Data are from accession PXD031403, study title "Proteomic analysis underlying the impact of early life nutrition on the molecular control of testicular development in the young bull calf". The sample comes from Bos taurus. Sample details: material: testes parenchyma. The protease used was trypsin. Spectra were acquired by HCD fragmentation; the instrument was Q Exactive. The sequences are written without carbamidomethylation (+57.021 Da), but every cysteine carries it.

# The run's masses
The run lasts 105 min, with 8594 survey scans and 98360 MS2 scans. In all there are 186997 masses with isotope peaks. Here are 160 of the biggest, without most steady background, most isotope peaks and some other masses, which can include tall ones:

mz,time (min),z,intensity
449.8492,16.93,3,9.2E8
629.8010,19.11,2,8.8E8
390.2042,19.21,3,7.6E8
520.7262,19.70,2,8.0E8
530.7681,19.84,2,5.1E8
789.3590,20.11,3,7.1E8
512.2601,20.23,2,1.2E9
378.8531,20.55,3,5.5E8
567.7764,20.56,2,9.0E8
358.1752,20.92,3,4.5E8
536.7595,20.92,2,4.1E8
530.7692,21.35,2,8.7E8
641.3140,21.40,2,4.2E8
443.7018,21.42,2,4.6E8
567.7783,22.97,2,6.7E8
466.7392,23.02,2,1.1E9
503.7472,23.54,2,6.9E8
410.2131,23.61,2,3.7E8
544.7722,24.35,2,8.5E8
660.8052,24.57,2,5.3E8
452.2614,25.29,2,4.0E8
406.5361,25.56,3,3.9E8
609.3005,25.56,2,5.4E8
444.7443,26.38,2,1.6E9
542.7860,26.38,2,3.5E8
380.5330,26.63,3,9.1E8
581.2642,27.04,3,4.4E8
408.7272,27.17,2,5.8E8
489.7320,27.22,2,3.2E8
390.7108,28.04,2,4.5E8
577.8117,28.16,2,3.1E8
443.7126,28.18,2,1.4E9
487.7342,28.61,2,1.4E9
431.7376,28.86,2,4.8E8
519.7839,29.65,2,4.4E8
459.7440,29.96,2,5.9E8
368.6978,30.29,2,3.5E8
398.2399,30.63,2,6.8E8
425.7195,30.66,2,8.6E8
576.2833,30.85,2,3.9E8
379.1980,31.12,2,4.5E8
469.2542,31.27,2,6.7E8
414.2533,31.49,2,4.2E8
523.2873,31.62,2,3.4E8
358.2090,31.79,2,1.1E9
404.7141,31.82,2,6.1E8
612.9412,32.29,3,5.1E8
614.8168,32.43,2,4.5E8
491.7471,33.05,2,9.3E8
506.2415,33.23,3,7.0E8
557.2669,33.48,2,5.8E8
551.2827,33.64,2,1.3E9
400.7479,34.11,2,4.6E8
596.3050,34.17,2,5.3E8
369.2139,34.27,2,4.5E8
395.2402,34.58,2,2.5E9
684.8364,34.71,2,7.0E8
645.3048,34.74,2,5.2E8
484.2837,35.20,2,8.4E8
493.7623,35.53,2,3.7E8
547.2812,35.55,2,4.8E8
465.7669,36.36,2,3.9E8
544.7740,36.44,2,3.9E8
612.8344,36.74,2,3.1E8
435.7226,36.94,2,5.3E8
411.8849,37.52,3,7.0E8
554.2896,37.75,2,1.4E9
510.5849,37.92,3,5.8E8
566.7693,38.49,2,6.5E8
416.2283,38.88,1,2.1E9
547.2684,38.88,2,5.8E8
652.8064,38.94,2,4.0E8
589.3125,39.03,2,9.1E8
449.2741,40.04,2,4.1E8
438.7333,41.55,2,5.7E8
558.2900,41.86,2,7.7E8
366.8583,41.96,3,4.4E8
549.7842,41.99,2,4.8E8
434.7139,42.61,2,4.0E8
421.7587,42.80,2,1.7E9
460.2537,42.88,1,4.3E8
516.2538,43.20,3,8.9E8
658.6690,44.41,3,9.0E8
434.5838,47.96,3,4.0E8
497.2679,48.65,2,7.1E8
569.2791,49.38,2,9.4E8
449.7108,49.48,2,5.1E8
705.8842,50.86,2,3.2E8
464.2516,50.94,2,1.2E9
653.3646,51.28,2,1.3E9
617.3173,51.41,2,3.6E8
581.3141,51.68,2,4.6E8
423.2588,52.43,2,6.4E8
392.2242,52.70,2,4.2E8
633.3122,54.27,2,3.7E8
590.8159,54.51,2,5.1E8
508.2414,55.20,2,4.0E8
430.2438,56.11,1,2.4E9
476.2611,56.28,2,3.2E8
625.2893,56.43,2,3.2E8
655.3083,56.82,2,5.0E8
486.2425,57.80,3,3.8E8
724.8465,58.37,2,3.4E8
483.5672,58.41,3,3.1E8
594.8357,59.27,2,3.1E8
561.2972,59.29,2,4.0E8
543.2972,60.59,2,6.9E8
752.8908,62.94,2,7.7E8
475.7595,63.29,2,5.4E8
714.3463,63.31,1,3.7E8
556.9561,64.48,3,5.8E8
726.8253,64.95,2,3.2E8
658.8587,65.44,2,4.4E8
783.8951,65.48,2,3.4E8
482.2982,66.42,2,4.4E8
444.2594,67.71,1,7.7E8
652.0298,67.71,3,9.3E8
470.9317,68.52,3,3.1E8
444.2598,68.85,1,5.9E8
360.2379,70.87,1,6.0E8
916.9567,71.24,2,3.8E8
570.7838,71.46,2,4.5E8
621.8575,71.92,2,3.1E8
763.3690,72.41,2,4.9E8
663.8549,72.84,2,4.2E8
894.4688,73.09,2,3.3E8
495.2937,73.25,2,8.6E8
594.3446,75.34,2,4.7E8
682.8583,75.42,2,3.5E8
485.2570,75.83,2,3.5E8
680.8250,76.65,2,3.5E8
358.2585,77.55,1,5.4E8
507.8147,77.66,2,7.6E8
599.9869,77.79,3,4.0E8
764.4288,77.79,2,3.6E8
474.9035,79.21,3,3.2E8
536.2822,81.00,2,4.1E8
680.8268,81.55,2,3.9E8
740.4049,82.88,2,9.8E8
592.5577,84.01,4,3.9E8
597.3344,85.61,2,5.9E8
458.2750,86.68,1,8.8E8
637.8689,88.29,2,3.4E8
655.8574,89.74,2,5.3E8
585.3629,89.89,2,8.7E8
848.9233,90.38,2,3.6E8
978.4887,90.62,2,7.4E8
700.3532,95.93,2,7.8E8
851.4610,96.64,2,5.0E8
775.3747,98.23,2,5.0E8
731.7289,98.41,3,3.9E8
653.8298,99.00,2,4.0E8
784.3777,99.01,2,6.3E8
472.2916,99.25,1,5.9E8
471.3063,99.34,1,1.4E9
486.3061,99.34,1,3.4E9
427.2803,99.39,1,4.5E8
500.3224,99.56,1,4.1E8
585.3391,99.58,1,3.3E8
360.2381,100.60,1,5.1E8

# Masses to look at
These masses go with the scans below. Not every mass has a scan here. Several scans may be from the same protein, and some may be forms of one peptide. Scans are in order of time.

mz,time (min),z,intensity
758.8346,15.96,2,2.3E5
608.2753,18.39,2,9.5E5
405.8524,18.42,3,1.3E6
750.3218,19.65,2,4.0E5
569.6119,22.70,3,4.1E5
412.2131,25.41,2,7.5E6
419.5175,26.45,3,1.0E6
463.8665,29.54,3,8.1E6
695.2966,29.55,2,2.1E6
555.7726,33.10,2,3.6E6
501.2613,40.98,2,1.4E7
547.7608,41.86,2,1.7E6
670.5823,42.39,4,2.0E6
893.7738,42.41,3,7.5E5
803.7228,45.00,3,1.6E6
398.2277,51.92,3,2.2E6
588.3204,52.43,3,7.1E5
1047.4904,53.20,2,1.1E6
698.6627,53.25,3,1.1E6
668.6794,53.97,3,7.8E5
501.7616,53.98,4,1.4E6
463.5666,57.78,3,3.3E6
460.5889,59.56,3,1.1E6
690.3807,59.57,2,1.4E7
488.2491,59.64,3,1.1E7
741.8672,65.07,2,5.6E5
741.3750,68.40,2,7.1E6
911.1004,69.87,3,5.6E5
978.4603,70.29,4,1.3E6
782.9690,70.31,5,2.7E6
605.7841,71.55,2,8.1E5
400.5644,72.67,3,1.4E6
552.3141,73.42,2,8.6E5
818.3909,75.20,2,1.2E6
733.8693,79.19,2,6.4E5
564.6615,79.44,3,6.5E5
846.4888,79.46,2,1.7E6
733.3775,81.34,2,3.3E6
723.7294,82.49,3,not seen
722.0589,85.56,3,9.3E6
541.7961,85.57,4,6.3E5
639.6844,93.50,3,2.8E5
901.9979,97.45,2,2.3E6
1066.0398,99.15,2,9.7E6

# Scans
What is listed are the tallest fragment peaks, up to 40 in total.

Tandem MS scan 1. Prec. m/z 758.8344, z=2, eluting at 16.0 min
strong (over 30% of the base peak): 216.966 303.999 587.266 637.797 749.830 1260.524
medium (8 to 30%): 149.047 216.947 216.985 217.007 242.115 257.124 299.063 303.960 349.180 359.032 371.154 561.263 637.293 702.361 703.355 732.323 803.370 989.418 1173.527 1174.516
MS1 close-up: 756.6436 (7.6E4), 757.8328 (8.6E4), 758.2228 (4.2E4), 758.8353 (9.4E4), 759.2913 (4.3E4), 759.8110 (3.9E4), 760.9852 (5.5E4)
First choice: QQSPSGEAGNPDSSR (99%)
Fragment assignments: 749.83 precursor-H2O 2+; 1260.52 y13; 587.27 y12 2+; 561.26 y5; 803.37 y8; 1173.53 y12; 349.18 y3; 257.12 b2; 989.42 y10; 371.15 internal PSGE; 732.32 y7

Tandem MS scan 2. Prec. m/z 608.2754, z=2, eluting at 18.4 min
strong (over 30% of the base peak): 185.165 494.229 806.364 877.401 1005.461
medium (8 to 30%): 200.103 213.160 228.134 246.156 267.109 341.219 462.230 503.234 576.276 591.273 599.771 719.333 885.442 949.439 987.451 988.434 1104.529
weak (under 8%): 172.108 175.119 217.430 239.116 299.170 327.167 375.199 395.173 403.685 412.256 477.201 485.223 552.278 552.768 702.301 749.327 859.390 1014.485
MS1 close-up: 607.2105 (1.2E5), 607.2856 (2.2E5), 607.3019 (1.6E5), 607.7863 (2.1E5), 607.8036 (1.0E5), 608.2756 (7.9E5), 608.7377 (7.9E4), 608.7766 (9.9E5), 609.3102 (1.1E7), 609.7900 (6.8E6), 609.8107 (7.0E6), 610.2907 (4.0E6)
First choice: HESLGSPM[Oxidation]GER (90%)
Fragment assignments: 267.11 b2; 599.77 precursor-NH3 2+; 885.44 y9-CH4SO; 949.44 y9; 576.28 precursor-CH4SO 2+; 175.12 y1; 239.12 a2; 1014.49 y10-CH4SO; 749.33 y7

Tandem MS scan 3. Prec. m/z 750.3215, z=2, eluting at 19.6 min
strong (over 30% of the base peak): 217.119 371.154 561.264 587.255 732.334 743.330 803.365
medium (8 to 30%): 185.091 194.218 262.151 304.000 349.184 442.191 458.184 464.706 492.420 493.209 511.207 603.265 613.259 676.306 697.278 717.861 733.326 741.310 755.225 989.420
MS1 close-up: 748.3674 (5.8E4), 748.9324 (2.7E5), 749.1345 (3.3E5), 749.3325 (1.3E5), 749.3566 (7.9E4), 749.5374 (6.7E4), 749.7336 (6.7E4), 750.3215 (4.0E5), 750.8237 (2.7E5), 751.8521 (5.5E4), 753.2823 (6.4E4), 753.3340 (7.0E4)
Relative to scan 1, the neutral mass is about 17.03 Da lighter. The peaks in common include that scan's y3, y5, y7, y8, y10 and y12 2+.
First choice: [Gln->pyro-Glu]-QQSPSGEAGNPDSSR (99%)
Fragment assignments: 561.26 y5; 803.37 y8; 732.33 y7; 587.26 y12 2+; 371.15 internal PSGE; 989.42 y10; 511.21 b5; 442.19 internal PSGEA; 697.28 b7; 349.18 y3; 493.21 b5-H2O; 741.31 precursor-H2O 2+; 185.09 internal SP; 262.15 y2

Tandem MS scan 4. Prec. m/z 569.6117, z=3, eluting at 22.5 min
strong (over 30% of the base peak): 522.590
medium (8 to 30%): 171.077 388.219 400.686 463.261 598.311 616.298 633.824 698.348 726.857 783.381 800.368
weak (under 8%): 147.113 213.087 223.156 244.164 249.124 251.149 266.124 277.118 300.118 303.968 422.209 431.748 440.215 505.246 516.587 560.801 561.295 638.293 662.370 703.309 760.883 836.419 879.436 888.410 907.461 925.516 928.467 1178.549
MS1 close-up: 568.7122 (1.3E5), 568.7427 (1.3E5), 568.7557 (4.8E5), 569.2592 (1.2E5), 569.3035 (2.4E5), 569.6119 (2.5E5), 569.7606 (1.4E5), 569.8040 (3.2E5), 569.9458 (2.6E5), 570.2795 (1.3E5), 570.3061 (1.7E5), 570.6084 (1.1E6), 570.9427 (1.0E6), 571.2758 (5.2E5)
First choice: DAPPREAVAPGGDQGGGR (60%)
Fragment assignments: 400.69 y9 2+; 800.37 y9; 703.31 y8; 907.46 b9; 760.88 y16 2+; 836.42 b8

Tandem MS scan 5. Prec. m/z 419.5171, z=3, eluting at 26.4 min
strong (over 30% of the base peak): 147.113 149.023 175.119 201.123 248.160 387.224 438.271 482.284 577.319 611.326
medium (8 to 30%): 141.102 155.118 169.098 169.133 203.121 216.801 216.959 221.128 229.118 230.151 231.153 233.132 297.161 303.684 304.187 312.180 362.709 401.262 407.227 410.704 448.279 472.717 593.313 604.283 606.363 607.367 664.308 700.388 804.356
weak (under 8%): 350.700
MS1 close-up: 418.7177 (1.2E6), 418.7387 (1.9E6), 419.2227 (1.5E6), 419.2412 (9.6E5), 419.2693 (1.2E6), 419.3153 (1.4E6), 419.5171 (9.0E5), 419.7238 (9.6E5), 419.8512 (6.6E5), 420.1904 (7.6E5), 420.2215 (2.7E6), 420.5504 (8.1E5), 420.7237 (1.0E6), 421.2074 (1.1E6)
First choice: TFGM[Oxidation]AEEYHR (90%)
Fragment assignments: 175.12 y1; 221.13 a2; 312.18 y2; 804.36 y6; 604.28 y4

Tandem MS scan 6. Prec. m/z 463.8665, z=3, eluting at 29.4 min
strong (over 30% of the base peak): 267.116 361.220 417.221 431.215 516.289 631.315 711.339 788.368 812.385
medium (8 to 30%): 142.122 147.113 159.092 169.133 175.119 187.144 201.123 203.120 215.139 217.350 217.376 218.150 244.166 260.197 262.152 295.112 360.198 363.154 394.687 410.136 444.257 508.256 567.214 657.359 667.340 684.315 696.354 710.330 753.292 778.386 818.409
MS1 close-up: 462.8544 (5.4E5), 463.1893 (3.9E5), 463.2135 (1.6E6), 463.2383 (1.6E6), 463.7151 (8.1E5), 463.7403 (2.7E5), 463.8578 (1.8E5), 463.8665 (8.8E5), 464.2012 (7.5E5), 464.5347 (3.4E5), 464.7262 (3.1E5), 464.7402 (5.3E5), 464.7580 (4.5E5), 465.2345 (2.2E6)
First choice: ANHEDWEM[Oxidation]VSR (90%)
Fragment assignments: 361.22 y3; 444.26 y4-CH4SO; 508.26 y4; 175.12 y1; 262.15 y2; 159.09 imm. W; 567.21 b5; 753.29 b6
Probably co-isolated: M[Oxidation]FDVGGQR, 2+, precursor 463.21. Ions: 295.11 b2; 360.20 y3; 410.14 b3; 417.22 y4; 516.29 y5; 631.32 y6; 778.39 y7

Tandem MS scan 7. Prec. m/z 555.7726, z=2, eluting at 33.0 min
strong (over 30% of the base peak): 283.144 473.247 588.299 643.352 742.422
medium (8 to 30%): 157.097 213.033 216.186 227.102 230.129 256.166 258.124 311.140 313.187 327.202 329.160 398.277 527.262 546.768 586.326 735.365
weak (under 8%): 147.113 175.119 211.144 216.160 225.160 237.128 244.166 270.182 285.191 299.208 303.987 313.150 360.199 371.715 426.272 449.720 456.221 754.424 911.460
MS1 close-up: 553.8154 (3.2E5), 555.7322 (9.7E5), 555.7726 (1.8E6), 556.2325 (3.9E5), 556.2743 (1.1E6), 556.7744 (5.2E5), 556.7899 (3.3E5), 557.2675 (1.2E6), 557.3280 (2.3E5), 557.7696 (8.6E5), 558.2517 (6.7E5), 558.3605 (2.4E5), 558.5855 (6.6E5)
First choice: not identified

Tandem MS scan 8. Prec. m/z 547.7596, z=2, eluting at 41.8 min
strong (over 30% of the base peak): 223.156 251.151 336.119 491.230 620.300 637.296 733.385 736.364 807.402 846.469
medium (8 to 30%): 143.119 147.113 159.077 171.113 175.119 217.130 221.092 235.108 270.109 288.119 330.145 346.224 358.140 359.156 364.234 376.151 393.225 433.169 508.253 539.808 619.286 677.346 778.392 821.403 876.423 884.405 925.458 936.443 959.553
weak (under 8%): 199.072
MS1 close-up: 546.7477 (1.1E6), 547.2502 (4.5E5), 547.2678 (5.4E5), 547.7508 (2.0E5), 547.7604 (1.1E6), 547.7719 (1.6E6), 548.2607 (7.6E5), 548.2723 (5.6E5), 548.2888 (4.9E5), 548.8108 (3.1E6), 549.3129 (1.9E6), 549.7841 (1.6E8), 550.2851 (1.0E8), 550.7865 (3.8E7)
First choice: ASEAVEDAFR (99%)
Fragment assignments: 637.30 y5; 491.23 y4-NH3; 736.36 y6; 807.40 y7; 175.12 y1; 270.11 b3-H2O; 619.29 y5-H2O; 393.23 y3; 508.25 y4; 359.16 b4; 288.12 b3; 159.08 b2; 936.44 y8

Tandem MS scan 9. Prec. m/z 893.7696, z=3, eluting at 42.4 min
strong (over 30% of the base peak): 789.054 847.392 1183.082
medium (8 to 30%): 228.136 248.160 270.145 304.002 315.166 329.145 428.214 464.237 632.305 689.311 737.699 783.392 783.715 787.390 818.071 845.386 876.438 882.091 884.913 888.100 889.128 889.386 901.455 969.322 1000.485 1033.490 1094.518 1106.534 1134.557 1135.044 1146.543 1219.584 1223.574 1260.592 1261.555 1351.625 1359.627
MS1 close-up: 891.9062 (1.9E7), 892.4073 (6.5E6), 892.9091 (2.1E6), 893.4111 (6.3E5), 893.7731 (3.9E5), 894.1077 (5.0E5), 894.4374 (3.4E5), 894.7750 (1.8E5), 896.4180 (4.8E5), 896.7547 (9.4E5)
First choice: GGLSPGPSAKPEHLQESNGCLVSETK (90%)
Fragment assignments: 1183.08 y22 2+; 315.17 b4; 464.24 y4; 248.16 y2; 818.07 y23 3+; 228.14 b3; 888.10 precursor-NH3 3+; 1223.57 y11; 1134.56 y21 2+; 1351.63 y12; 1094.52 y10

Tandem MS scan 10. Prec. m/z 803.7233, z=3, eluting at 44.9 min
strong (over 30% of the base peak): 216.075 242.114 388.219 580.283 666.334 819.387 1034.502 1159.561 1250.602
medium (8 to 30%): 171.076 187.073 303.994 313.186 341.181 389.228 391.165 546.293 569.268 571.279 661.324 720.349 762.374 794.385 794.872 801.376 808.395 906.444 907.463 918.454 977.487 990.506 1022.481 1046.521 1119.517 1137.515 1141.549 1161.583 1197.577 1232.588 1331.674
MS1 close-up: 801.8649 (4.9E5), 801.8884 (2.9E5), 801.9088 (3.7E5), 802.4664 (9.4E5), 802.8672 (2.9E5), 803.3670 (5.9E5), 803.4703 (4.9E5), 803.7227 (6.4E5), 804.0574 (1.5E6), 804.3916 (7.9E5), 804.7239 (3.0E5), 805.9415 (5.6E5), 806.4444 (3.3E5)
First choice: no peptide assigned

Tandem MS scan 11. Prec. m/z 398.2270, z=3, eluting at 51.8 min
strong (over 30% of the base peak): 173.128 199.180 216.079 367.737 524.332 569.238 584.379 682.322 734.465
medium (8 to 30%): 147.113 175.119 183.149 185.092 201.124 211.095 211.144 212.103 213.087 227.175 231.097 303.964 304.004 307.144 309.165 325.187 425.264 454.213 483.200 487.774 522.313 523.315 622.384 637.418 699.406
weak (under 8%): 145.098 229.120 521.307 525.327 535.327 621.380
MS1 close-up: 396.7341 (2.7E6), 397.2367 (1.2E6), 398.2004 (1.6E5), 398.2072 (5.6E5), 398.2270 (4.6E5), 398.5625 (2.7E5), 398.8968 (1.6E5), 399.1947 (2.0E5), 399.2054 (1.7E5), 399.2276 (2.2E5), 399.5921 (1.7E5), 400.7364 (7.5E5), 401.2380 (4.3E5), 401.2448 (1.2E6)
First choice: TVEEPLVHLR (99%)
Fragment assignments: 173.13 a2; 367.74 y6 2+; 734.47 y6; 524.33 y4; 425.26 y3; 201.12 b2; 637.42 y5; 175.12 y1; 487.77 y8-H2O 2+

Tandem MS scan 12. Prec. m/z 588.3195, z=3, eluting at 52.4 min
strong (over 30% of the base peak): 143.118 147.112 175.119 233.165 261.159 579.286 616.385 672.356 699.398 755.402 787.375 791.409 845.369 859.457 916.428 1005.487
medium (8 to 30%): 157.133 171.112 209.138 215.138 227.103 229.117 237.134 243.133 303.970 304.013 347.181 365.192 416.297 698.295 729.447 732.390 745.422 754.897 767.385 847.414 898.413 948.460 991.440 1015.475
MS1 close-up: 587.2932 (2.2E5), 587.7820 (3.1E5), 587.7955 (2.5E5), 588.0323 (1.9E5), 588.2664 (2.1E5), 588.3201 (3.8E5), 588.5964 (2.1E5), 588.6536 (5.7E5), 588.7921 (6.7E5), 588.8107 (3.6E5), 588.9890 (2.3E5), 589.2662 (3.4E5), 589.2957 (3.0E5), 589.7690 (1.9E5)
First choice: HVQPTLDLNEAELRK (99%)
Fragment assignments: 791.41 b7; 147.11 y1; 859.46 y7; 616.39 y5; 755.40 y13-NH3 2+; 347.18 b3-H2O; 745.42 y6; 209.14 a2; 365.19 b3; 237.13 b2; 754.90 y13-H2O 2+; 416.30 y3

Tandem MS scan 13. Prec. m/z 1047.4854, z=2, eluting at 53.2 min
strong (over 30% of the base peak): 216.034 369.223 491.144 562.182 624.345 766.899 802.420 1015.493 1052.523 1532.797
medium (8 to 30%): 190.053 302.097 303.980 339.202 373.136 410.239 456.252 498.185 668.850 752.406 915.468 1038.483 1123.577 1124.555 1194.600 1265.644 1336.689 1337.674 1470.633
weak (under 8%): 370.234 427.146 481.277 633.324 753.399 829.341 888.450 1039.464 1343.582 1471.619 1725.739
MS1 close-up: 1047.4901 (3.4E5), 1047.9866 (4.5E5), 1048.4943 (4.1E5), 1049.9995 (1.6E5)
First choice: [Acetyl]-M[Oxidation]EGDAPVAAAAHYQPASPPR (99%)
Fragment assignments: 1015.49 precursor-CH4SO 2+; 624.35 y6; 766.90 y15 2+; 1532.80 y15; 802.42 y16 2+; 1052.52 y9; 369.22 y3; 562.18 b5; 491.14 b4; 915.47 y8; 1336.69 y13; 1194.60 y11; 1265.64 y12; 1123.58 y10; 302.10 internal EGD; 752.41 y7; 190.05 b1; 1038.48 precursor-H2O 2+; 373.14 internal EGDA; 456.25 y4; 339.20 internal APVA; 498.19 b5-CH4SO; 1470.63 b14; 410.24 internal PVAAA; 668.85 y13 2+; 888.45 y18 2+; 829.34 b8; 427.15 b4-CH4SO; 633.32 y12 2+; 481.28 internal PVAAAA; 1725.74 b17

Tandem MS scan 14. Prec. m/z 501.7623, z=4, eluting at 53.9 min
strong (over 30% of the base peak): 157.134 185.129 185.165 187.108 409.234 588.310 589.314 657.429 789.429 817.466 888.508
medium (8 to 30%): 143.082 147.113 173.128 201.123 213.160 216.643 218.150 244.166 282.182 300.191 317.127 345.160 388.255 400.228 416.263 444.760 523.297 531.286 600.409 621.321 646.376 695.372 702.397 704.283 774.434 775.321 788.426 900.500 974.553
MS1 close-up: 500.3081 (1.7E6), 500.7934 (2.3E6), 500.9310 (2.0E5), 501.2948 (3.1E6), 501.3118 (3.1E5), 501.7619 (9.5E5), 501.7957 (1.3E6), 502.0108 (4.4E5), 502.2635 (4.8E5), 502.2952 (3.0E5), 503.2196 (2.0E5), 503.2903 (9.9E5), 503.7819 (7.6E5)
First choice: AASERDTDIASLQEELKK (90%)
Fragment assignments: 774.43 y6; 147.11 y1; 621.32 y16 3+; 646.38 y5; 974.55 y8; 523.30 y9 2+; 143.08 b2
Probably co-isolated: VLSIGDGIAR, 2+, precursor 500.79. Ions: 213.16 b2; 300.19 b3; 416.26 y4; 531.29 y5; 588.31 y6; 788.43 y8

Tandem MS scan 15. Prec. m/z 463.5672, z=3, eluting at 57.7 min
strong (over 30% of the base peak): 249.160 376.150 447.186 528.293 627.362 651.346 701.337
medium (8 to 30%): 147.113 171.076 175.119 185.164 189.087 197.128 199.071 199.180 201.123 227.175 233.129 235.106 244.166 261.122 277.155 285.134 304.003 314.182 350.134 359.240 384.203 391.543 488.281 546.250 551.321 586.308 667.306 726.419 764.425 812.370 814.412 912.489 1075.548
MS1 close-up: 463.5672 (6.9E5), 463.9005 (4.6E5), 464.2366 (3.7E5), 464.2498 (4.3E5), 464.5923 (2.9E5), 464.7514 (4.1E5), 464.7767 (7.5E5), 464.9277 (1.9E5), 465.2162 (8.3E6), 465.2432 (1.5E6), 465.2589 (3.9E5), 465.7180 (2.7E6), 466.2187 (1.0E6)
First choice: ESPYDAVVFHPK (99%)
Fragment assignments: 627.36 y5; 376.15 internal PYD; 528.29 y4; 447.19 internal PYDA; 244.17 y2; 147.11 y1; 384.20 internal VFH; 912.49 y8; 546.25 internal PYDAV; 726.42 y6; 189.09 a2; 199.07 b2-H2O; 350.13 internal YDA; 391.54 y10 3+; 1075.55 y9; 314.18 y5 2+
Probably co-isolated: YLYEIAR, 2+, precursor 464.25. Ions: 175.12 y1; 277.16 b2; 359.24 y3; 488.28 y4; 651.35 y5; 764.43 y6

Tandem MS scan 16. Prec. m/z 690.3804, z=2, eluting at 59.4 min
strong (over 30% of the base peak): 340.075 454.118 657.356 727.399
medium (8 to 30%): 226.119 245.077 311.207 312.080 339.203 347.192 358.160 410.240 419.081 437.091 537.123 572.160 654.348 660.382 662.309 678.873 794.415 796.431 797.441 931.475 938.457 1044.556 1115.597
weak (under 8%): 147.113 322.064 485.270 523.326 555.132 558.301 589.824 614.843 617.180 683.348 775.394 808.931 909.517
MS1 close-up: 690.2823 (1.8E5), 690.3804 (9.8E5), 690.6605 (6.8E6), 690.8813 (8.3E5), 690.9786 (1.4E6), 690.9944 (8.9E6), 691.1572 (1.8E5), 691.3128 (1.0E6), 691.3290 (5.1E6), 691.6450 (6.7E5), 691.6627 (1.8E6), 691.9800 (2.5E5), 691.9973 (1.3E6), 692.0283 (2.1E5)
First choice: DEILLLHQAAEK (90%)
Fragment assignments: 245.08 b2; 358.16 b3; 347.19 y3; 796.43 y7; 683.35 y6; 147.11 y1; 909.52 y8

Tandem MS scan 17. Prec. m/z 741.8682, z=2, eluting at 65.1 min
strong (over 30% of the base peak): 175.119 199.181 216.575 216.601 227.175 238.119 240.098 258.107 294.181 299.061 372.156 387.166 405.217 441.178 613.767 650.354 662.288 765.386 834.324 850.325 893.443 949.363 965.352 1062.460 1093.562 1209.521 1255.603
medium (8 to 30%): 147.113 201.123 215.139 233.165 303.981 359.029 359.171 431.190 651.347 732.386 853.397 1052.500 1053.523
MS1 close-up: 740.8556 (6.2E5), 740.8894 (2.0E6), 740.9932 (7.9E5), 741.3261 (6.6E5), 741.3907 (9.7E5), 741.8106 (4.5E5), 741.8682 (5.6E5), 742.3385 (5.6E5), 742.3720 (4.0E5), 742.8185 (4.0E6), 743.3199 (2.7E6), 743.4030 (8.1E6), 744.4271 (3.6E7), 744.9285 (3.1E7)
First choice: EIM[Oxidation]SLQN[Deamidated]SFQLR (70%); EIM[Oxidation]SLQNSFQ[Deamidated]LR (15%)
Positional isomers that this scan does not fully resolve.
Fragment assignments (best match): 893.44 y7; 765.39 y6; 175.12 y1; 650.35 y5; 372.16 b3-H2O; 1093.56 y9; 215.14 a2

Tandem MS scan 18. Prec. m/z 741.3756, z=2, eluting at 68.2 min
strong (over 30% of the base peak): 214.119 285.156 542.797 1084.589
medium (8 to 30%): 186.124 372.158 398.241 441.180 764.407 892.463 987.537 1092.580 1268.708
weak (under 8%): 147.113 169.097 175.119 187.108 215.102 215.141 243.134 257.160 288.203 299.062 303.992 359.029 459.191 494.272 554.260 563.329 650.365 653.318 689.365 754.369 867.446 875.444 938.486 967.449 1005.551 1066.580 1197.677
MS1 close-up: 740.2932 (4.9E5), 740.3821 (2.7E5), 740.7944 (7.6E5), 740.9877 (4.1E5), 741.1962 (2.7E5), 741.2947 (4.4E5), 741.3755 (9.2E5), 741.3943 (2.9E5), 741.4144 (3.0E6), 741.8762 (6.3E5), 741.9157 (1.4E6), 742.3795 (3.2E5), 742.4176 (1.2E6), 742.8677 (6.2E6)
First choice: EIM[Oxidation]SLQNSFQLR (99%)
Fragment assignments: 892.46 y7; 764.41 y6; 1092.58 y9; 372.16 b3-H2O; 987.54 y8-H2O; 650.37 y5; 175.12 y1; 459.19 b4-H2O; 875.44 y7-NH3; 1005.55 y8; 215.14 a2; 243.13 b2; 494.27 y8-H2O 2+; 288.20 y2; 563.33 y4
Probably co-isolated: NVALPPETEVTLAK, 2+, precursor 741.41. Ions: 147.11 y1; 214.12 b2; 285.16 b3; 398.24 b4; 1084.59 y10; 1197.68 y11; 1268.71 y12

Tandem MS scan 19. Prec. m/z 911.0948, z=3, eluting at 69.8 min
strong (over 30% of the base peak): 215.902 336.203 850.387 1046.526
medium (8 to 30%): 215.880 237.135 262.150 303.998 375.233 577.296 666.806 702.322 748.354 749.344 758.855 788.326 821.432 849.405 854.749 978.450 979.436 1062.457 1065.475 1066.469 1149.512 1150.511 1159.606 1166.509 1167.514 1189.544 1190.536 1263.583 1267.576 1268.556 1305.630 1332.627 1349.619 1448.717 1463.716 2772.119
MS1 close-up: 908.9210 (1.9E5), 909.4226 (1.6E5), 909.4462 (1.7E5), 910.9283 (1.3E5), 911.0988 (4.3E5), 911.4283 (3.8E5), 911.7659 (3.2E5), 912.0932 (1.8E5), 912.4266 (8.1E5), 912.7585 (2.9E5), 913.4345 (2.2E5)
First choice: VHVPSGPFPDTESLTTSETGN[Deamidated]SDISR (95%)
Fragment assignments: 336.20 b3; 850.39 y8; 237.14 b2; 749.34 y7; 1066.47 y10; 1268.56 y12; 821.43 b8; 1167.51 y11; 666.81 b13-H2O 2+; 979.44 y9; 577.30 y5; 1150.51 y11-H2O isotope; 1149.51 y11-H2O; 375.23 y3; 1463.72 b14; 1332.63 b13-H2O; 1263.58 b12; 262.15 y2; 1189.54 y23-H2O 2+

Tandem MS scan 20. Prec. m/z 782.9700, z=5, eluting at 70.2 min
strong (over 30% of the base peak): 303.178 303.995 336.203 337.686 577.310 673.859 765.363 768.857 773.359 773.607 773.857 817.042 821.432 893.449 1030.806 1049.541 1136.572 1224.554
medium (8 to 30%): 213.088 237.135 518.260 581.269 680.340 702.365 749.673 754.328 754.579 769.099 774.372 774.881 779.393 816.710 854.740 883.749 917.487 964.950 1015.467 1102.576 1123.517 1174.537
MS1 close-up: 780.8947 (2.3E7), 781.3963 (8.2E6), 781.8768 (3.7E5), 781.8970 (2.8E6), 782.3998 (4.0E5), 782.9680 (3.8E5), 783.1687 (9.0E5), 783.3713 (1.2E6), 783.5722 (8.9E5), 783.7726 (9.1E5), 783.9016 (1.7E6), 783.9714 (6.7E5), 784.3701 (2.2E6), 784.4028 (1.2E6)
Relative to scan 19, this peptide measures about 1179.55 Da heavier. Recurring here: that scan's b2, b3 and b8.
First choice: VHVPSGPFPDTESLTTSETGNSDISRHESLGSPMGER (90%)
Fragment assignments: 577.31 b6; 821.43 b8; 1030.81 y29 3+; 817.04 y23 3+ isotope; 336.20 b3; 337.69 b7 2+; 1224.55 y23 2+; 816.71 y23 3+; 1015.47 y19 2+; 237.14 b2; 1123.52 y21 2+; 964.95 y18 2+
Probably co-isolated: YGPLSGVNVVYDQR, 2+, precursor 783.90. Ions: 303.18 y2; 518.26 b5; 581.27 y4; 680.34 y5; 893.45 y7; 1049.54 y9; 1136.57 y10

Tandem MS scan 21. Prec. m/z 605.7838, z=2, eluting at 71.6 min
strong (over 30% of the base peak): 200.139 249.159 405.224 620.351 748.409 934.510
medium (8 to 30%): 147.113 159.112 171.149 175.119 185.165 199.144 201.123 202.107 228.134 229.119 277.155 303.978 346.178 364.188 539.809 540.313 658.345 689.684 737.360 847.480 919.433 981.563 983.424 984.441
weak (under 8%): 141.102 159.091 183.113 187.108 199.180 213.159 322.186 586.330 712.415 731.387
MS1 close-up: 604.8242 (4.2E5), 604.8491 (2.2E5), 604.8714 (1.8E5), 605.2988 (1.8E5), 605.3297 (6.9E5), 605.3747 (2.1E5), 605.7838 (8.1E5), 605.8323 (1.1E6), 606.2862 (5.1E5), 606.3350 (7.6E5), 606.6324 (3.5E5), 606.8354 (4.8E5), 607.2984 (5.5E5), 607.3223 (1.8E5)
First choice: NISDM[Oxidation]WAMVK (35%); NISDMWAM[Oxidation]VK (25%)
Positional isomers that this scan does not fully resolve.
Fragment assignments (best match): 200.14 a2; 983.42 y8; 919.43 y8-CH4SO; 147.11 y1; 228.13 b2; 159.09 imm. W

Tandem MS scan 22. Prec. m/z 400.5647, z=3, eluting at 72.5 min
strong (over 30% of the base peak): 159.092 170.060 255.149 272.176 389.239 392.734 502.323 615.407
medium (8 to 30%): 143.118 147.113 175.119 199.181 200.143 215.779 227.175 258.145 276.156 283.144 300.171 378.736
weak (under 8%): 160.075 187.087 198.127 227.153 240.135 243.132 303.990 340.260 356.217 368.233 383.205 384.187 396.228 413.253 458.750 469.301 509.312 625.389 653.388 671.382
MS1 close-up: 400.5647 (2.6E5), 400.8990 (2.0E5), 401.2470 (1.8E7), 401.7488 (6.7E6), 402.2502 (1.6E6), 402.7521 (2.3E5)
First choice: GILSADHLFVK (60%)
Fragment assignments: 147.11 y1; 143.12 a2; 458.75 y8 2+

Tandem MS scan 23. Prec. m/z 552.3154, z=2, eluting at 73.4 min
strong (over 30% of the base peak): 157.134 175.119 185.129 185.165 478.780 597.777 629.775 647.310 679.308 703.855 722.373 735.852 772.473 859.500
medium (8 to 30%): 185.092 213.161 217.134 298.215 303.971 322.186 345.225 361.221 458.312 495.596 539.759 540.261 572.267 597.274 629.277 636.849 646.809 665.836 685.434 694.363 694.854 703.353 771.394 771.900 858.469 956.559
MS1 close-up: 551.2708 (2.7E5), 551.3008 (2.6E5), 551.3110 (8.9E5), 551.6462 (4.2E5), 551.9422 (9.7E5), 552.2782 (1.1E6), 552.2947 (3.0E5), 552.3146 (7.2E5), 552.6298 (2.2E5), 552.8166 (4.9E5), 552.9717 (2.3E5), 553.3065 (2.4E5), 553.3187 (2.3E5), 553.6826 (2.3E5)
First choice: FPSSNLLLGR (99%)
Fragment assignments: 859.50 y8; 478.78 y9 2+; 175.12 y1; 772.47 y7; 458.31 y4; 217.13 a2; 956.56 y9; 685.43 y6; 345.23 y3

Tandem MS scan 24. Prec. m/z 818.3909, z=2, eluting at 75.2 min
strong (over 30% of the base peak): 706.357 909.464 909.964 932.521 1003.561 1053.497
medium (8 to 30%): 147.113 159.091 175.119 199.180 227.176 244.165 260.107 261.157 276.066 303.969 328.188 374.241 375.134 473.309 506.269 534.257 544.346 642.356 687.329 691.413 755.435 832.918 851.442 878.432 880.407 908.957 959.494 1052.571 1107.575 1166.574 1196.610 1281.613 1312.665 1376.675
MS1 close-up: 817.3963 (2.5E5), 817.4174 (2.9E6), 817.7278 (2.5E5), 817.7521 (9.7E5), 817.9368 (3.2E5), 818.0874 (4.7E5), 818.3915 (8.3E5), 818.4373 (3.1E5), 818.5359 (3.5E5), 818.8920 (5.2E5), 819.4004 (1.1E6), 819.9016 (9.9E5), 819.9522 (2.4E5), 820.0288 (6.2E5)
First choice: VCDEEALLGM[Oxidation]DLVR (90%)
Fragment assignments: 706.36 y6; 932.52 y8; 1003.56 y9; 1376.68 y12; 260.11 b2; 642.36 y6-CH4SO; 175.12 y1; 328.19 internal DLV; 375.13 b3

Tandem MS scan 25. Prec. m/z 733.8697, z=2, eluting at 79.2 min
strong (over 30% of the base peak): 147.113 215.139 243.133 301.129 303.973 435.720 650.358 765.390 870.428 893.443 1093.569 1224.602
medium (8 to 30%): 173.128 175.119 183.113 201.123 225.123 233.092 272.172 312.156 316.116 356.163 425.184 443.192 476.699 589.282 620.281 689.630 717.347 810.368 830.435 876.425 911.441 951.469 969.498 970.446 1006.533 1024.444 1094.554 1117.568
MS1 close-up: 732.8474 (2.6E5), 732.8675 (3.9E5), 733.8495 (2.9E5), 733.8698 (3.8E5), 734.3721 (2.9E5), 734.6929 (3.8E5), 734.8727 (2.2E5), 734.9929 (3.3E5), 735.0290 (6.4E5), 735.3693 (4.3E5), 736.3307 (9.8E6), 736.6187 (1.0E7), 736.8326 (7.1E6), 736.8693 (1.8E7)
Relative to scan 18, this peptide measures about 15.01 Da lighter. Recurring here: that scan's b2, y1 and y5.
First choice: EIMSLQN[Deamidated]SFQLR (98%)
Fragment assignments: 893.44 y7; 765.39 y6; 215.14 a2; 1093.57 y9; 243.13 b2; 650.36 y5; 1224.60 y10; 1006.53 y8; 175.12 y1; 876.43 y7-NH3; 201.12 internal SL; 173.13 internal SL-CO; 183.11 internal SL-H2O; 356.16 b3-H2O; 443.19 b4-H2O; 225.12 b2-H2O

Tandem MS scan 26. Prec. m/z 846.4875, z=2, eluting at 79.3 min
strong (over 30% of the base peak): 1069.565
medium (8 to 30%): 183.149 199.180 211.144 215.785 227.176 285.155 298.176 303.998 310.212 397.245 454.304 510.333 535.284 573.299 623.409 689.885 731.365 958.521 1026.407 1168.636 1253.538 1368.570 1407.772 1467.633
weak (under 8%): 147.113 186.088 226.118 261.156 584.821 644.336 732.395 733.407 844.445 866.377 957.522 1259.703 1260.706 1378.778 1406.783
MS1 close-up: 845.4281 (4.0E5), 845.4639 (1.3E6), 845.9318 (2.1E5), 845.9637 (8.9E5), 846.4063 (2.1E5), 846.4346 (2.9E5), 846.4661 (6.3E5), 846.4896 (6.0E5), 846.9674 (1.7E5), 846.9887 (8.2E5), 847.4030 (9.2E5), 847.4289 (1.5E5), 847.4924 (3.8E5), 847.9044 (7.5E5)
First choice: LLSPIVPQISAPQSNK (99%)
Fragment assignments: 1069.57 y10; 227.18 b2; 573.30 y5; 199.18 a2; 211.14 internal PI; 310.21 internal PIV; 298.18 internal LSP; 397.25 internal SPIV; 623.41 b6; 535.28 y10 2+; 1168.64 y11; 183.15 internal PI-CO; 731.37 y7; 689.89 y13 2+; 261.16 y2; 226.12 internal PQ; 733.41 y14 2+; 844.45 y8; 1378.78 y13; 147.11 y1; 644.34 y6; 584.82 y11 2+
Probably co-isolated: ILVDNLCDMEMVNK, 2+, precursor 847.40. Ions: 866.38 y7; 1026.41 y8; 1253.54 y10; 1467.63 y12

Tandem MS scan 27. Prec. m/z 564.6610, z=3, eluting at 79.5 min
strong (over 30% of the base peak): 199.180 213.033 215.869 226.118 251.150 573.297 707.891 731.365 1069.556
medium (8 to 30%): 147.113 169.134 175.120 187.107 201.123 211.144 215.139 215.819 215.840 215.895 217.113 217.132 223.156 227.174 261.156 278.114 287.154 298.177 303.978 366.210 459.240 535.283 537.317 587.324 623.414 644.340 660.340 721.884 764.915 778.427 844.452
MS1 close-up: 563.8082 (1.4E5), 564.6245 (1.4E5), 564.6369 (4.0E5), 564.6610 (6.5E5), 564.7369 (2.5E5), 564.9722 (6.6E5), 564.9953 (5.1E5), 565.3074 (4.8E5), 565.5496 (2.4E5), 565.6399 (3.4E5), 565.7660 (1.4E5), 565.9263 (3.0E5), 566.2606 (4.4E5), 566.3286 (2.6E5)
Same neutral mass as scan 26, in a different charge state and at about the same time. Shared peaks include that scan's y1, y2, y5, y6, y7, y8, y10 and y10 2+.
First choice: LLSPIVPQISAPQSNK (99%)
Fragment assignments: 731.37 y7; 573.30 y5; 199.18 a2; 1069.56 y10; 147.11 y1; 535.28 y10 2+; 298.18 internal LSP; 227.17 b2; 261.16 y2; 644.34 y6; 844.45 y8; 287.15 y5 2+; 623.41 b6

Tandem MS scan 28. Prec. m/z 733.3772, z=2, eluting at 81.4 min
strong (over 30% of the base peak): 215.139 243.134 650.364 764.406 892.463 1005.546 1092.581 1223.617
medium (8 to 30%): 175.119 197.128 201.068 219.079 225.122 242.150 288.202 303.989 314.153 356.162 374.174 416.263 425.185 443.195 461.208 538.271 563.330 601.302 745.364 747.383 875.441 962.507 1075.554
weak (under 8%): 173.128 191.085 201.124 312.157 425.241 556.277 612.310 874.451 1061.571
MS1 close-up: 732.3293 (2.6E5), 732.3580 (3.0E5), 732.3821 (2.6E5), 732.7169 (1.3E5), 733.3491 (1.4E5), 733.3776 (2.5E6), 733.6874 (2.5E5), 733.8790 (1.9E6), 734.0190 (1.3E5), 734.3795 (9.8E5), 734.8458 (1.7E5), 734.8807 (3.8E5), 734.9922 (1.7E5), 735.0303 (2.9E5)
Relative to scan 25, this peptide measures about 0.98 Da lighter. The peaks in common include scan 25's b2, y1 and y5. Shifted by that mass: scan 25's y6 to 764.41, y7 to 892.46, y8 to 1005.55, y9 to 1092.58, y10 to 1223.62.
First choice: EIMSLQNSFQLR (99%)
Fragment assignments: 892.46 y7; 1092.58 y9; 215.14 a2; 764.41 y6; 243.13 b2; 1223.62 y10; 1005.55 y8; 650.36 y5; 443.20 b4-H2O; 875.44 y7-NH3; 175.12 y1; 563.33 y4; 288.20 y2; 356.16 b3-H2O; 416.26 y3; 225.12 b2-H2O; 201.07 internal MS-H2O; 747.38 y6-NH3; 374.17 b3; 219.08 internal MS; 1075.55 y9-NH3; 461.21 b4; 242.15 internal LQ; 874.45 y7-H2O; 173.13 internal SL-CO; 556.28 b5-H2O; 612.31 y10 2+; 201.12 internal SL; 191.09 internal MS-CO

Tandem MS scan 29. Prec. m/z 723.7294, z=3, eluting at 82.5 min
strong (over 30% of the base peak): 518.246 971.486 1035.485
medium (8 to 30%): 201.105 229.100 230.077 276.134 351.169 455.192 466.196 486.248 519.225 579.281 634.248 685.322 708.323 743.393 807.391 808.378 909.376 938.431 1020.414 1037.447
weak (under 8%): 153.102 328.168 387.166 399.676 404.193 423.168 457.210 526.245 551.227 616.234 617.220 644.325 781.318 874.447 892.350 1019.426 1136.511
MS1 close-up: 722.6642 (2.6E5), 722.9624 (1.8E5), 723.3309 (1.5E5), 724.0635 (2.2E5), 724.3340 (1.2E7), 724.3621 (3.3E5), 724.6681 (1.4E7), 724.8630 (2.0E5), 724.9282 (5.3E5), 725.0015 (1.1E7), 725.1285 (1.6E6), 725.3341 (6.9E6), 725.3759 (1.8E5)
First choice: unknown

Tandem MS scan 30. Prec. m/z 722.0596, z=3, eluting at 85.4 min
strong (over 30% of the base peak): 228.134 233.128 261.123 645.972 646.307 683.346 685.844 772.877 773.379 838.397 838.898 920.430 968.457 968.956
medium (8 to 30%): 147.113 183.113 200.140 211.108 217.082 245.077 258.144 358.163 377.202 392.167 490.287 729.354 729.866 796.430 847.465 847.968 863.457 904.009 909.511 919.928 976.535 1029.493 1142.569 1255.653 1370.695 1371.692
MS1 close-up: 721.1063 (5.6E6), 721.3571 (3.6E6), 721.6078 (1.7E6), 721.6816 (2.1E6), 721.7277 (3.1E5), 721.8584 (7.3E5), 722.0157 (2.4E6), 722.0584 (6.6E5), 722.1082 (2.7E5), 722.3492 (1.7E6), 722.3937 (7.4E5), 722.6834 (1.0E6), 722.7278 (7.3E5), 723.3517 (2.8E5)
Against scan 16, the neutral mass is about 784.41 Da heavier. Shared peaks include that scan's b2, b3, y1, y6, y7 and y8.
First choice: DELLSARDEILLLHQAAEK (99%)
Fragment assignments: 683.35 y6; 245.08 b2; 147.11 y1; 1142.57 b10; 847.97 y15 2+ isotope; 909.51 y8; 904.01 y16 2+; 1255.65 b11; 796.43 y7; 847.47 y15 2+; 1029.49 b9; 217.08 a2; 358.16 b3; 258.14 y2-H2O
Probably co-isolated: INPYMSSPCHIEMILTEK, 3+, precursor 721.68. Ions: 228.13 b2; 377.20 y3; 490.29 y4; 863.46 y7; 976.54 y8

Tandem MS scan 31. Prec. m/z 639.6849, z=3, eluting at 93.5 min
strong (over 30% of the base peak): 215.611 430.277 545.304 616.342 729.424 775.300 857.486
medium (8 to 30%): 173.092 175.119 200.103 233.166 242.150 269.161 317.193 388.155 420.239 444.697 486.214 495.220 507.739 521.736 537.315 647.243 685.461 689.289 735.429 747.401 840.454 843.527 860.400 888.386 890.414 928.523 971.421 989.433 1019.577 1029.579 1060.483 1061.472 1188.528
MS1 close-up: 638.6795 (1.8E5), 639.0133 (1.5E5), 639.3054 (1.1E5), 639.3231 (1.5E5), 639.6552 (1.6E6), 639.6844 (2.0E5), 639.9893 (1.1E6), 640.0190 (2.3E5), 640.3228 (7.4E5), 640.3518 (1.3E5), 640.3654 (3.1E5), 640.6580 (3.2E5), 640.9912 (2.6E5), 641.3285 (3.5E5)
First choice: ILSM[Oxidation]VNADDVSAIILAQK (60%)
Fragment assignments: 843.53 y8; 685.46 y6

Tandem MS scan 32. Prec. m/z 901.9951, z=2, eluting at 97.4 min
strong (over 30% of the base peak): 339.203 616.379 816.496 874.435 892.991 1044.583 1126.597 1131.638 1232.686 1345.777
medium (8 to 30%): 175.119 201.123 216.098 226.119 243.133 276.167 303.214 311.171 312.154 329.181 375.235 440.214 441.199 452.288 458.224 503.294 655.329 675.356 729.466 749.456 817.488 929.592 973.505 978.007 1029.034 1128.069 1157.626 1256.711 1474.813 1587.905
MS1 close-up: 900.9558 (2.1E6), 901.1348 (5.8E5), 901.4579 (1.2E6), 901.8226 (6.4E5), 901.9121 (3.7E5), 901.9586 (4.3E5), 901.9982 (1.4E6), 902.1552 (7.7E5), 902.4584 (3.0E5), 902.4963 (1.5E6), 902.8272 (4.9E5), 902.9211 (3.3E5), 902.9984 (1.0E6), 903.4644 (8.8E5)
First choice: QSLELTSDLSILQVTR (99%)
Fragment assignments: 1232.69 y11; 1131.64 y10; 892.99 precursor-H2O 2+; 816.50 y7; 1345.78 y12; 616.38 y5; 1474.81 y13; 441.20 b4-NH3; 503.29 y4; 243.13 internal LE; 458.22 b4; 440.21 b4-H2O; 312.15 b3-NH3; 329.18 b3; 216.10 b2; 375.24 y3; 276.17 y2; 311.17 b3-H2O; 655.33 b6-NH3; 729.47 y6; 175.12 y1; 201.12 internal SL; 1587.91 y14

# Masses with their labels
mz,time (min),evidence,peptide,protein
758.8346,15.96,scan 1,QQSPSGEAGNPDSSR,STBD1
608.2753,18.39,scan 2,HESLGSPM[Oxidation]GER,STBD1
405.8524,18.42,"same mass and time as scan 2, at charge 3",HESLGSPM[Oxidation]GER,STBD1
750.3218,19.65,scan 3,[Gln->pyro-Glu]-QQSPSGEAGNPDSSR,STBD1
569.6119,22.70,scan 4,DAPPREAVAPGGDQGGGR (uncertain),"STBD1, if the peptide is right"
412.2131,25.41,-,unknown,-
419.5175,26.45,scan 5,TFGM[Oxidation]AEEYHR,NUP93
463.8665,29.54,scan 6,ANHEDWEM[Oxidation]VSR,STBD1
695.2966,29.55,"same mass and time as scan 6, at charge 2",ANHEDWEM[Oxidation]VSR,STBD1
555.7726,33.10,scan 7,unknown,-
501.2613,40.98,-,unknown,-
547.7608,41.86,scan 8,ASEAVEDAFR,CSPG4
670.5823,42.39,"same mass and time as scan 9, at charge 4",GGLSPGPSAKPEHLQESNGCLVSETK,STBD1
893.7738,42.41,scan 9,GGLSPGPSAKPEHLQESNGCLVSETK,STBD1
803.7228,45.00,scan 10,unknown,-
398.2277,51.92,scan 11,TVEEPLVHLR,COMMD4
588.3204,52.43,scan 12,HVQPTLDLNEAELRK,CSPG4
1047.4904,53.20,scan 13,[Acetyl]-M[Oxidation]EGDAPVAAAAHYQPASPPR,NTAQ1
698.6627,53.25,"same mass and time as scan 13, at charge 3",[Acetyl]-M[Oxidation]EGDAPVAAAAHYQPASPPR,NTAQ1
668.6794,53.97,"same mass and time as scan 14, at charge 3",AASERDTDIASLQEELKK,SLMAP
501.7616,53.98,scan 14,AASERDTDIASLQEELKK,SLMAP
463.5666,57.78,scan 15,ESPYDAVVFHPK,HMBS
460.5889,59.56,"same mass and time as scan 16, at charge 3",DEILLLHQAAEK,SLMAP
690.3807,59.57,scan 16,DEILLLHQAAEK,SLMAP
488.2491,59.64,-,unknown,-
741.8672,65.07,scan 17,EIM[Oxidation]SLQN[Deamidated]SFQLR (site uncertain),SLMAP
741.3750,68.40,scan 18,EIM[Oxidation]SLQNSFQLR,SLMAP
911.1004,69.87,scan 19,VHVPSGPFPDTESLTTSETGN[Deamidated]SDISR,STBD1
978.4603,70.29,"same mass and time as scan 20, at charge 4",VHVPSGPFPDTESLTTSETGNSDISRHESLGSPMGER,STBD1
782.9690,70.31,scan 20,VHVPSGPFPDTESLTTSETGNSDISRHESLGSPMGER,STBD1
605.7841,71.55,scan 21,NISDM[Oxidation]WAMVK (only a guess),"NUP93, if the peptide is right"
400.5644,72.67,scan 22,GILSADHLFVK (uncertain),"CSPG4, if the peptide is right"
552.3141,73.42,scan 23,FPSSNLLLGR,STBD1
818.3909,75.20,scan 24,VCDEEALLGM[Oxidation]DLVR,SCRN3
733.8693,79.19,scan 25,EIMSLQN[Deamidated]SFQLR,SLMAP
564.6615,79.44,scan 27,LLSPIVPQISAPQSNK,NUP93
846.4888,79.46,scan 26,LLSPIVPQISAPQSNK,NUP93
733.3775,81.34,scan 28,EIMSLQNSFQLR,SLMAP
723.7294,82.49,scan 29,unknown,-
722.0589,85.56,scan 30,DELLSARDEILLLHQAAEK,SLMAP
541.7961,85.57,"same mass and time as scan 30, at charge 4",DELLSARDEILLLHQAAEK,SLMAP
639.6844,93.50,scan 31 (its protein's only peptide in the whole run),ILSM[Oxidation]VNADDVSAIILAQK (uncertain),"KXD1, if the peptide is right (rests on one peptide)"
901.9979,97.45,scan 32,QSLELTSDLSILQVTR,SLMAP
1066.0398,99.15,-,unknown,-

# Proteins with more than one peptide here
- Scans 1, 2, 3, 6, 9, 19, 20 and 23: 7 peptides of Starch-binding domain-containing protein 1 (STBD1, E1BAJ4). These scans cover residues 55-80, 92-143, 163-172 and 187-197 of its 334 residues. Scan 4 may belong here too.
- Scans 5, 26 and 27: 2 peptides of Nuclear pore complex protein Nup93 (NUP93, A5PJZ5). These scans cover residues 121-130 and 645-660 of its 819 residues. Scan 21 may belong here too.
- Scans 8 and 12: 2 peptides of Chondroitin sulfate proteoglycan 4 (CSPG4, F1MY84). These scans cover residues 448-462 and 862-871 of its 2319 residues. Scan 22 may belong here too.
- Scans 14, 16, 17, 18, 25, 28, 30 and 32: 5 peptides of Sarcolemmal membrane-associated protein (SLMAP, E1BMC6). These scans cover residues 592-628, 646-657 and 717-732 of its 842 residues.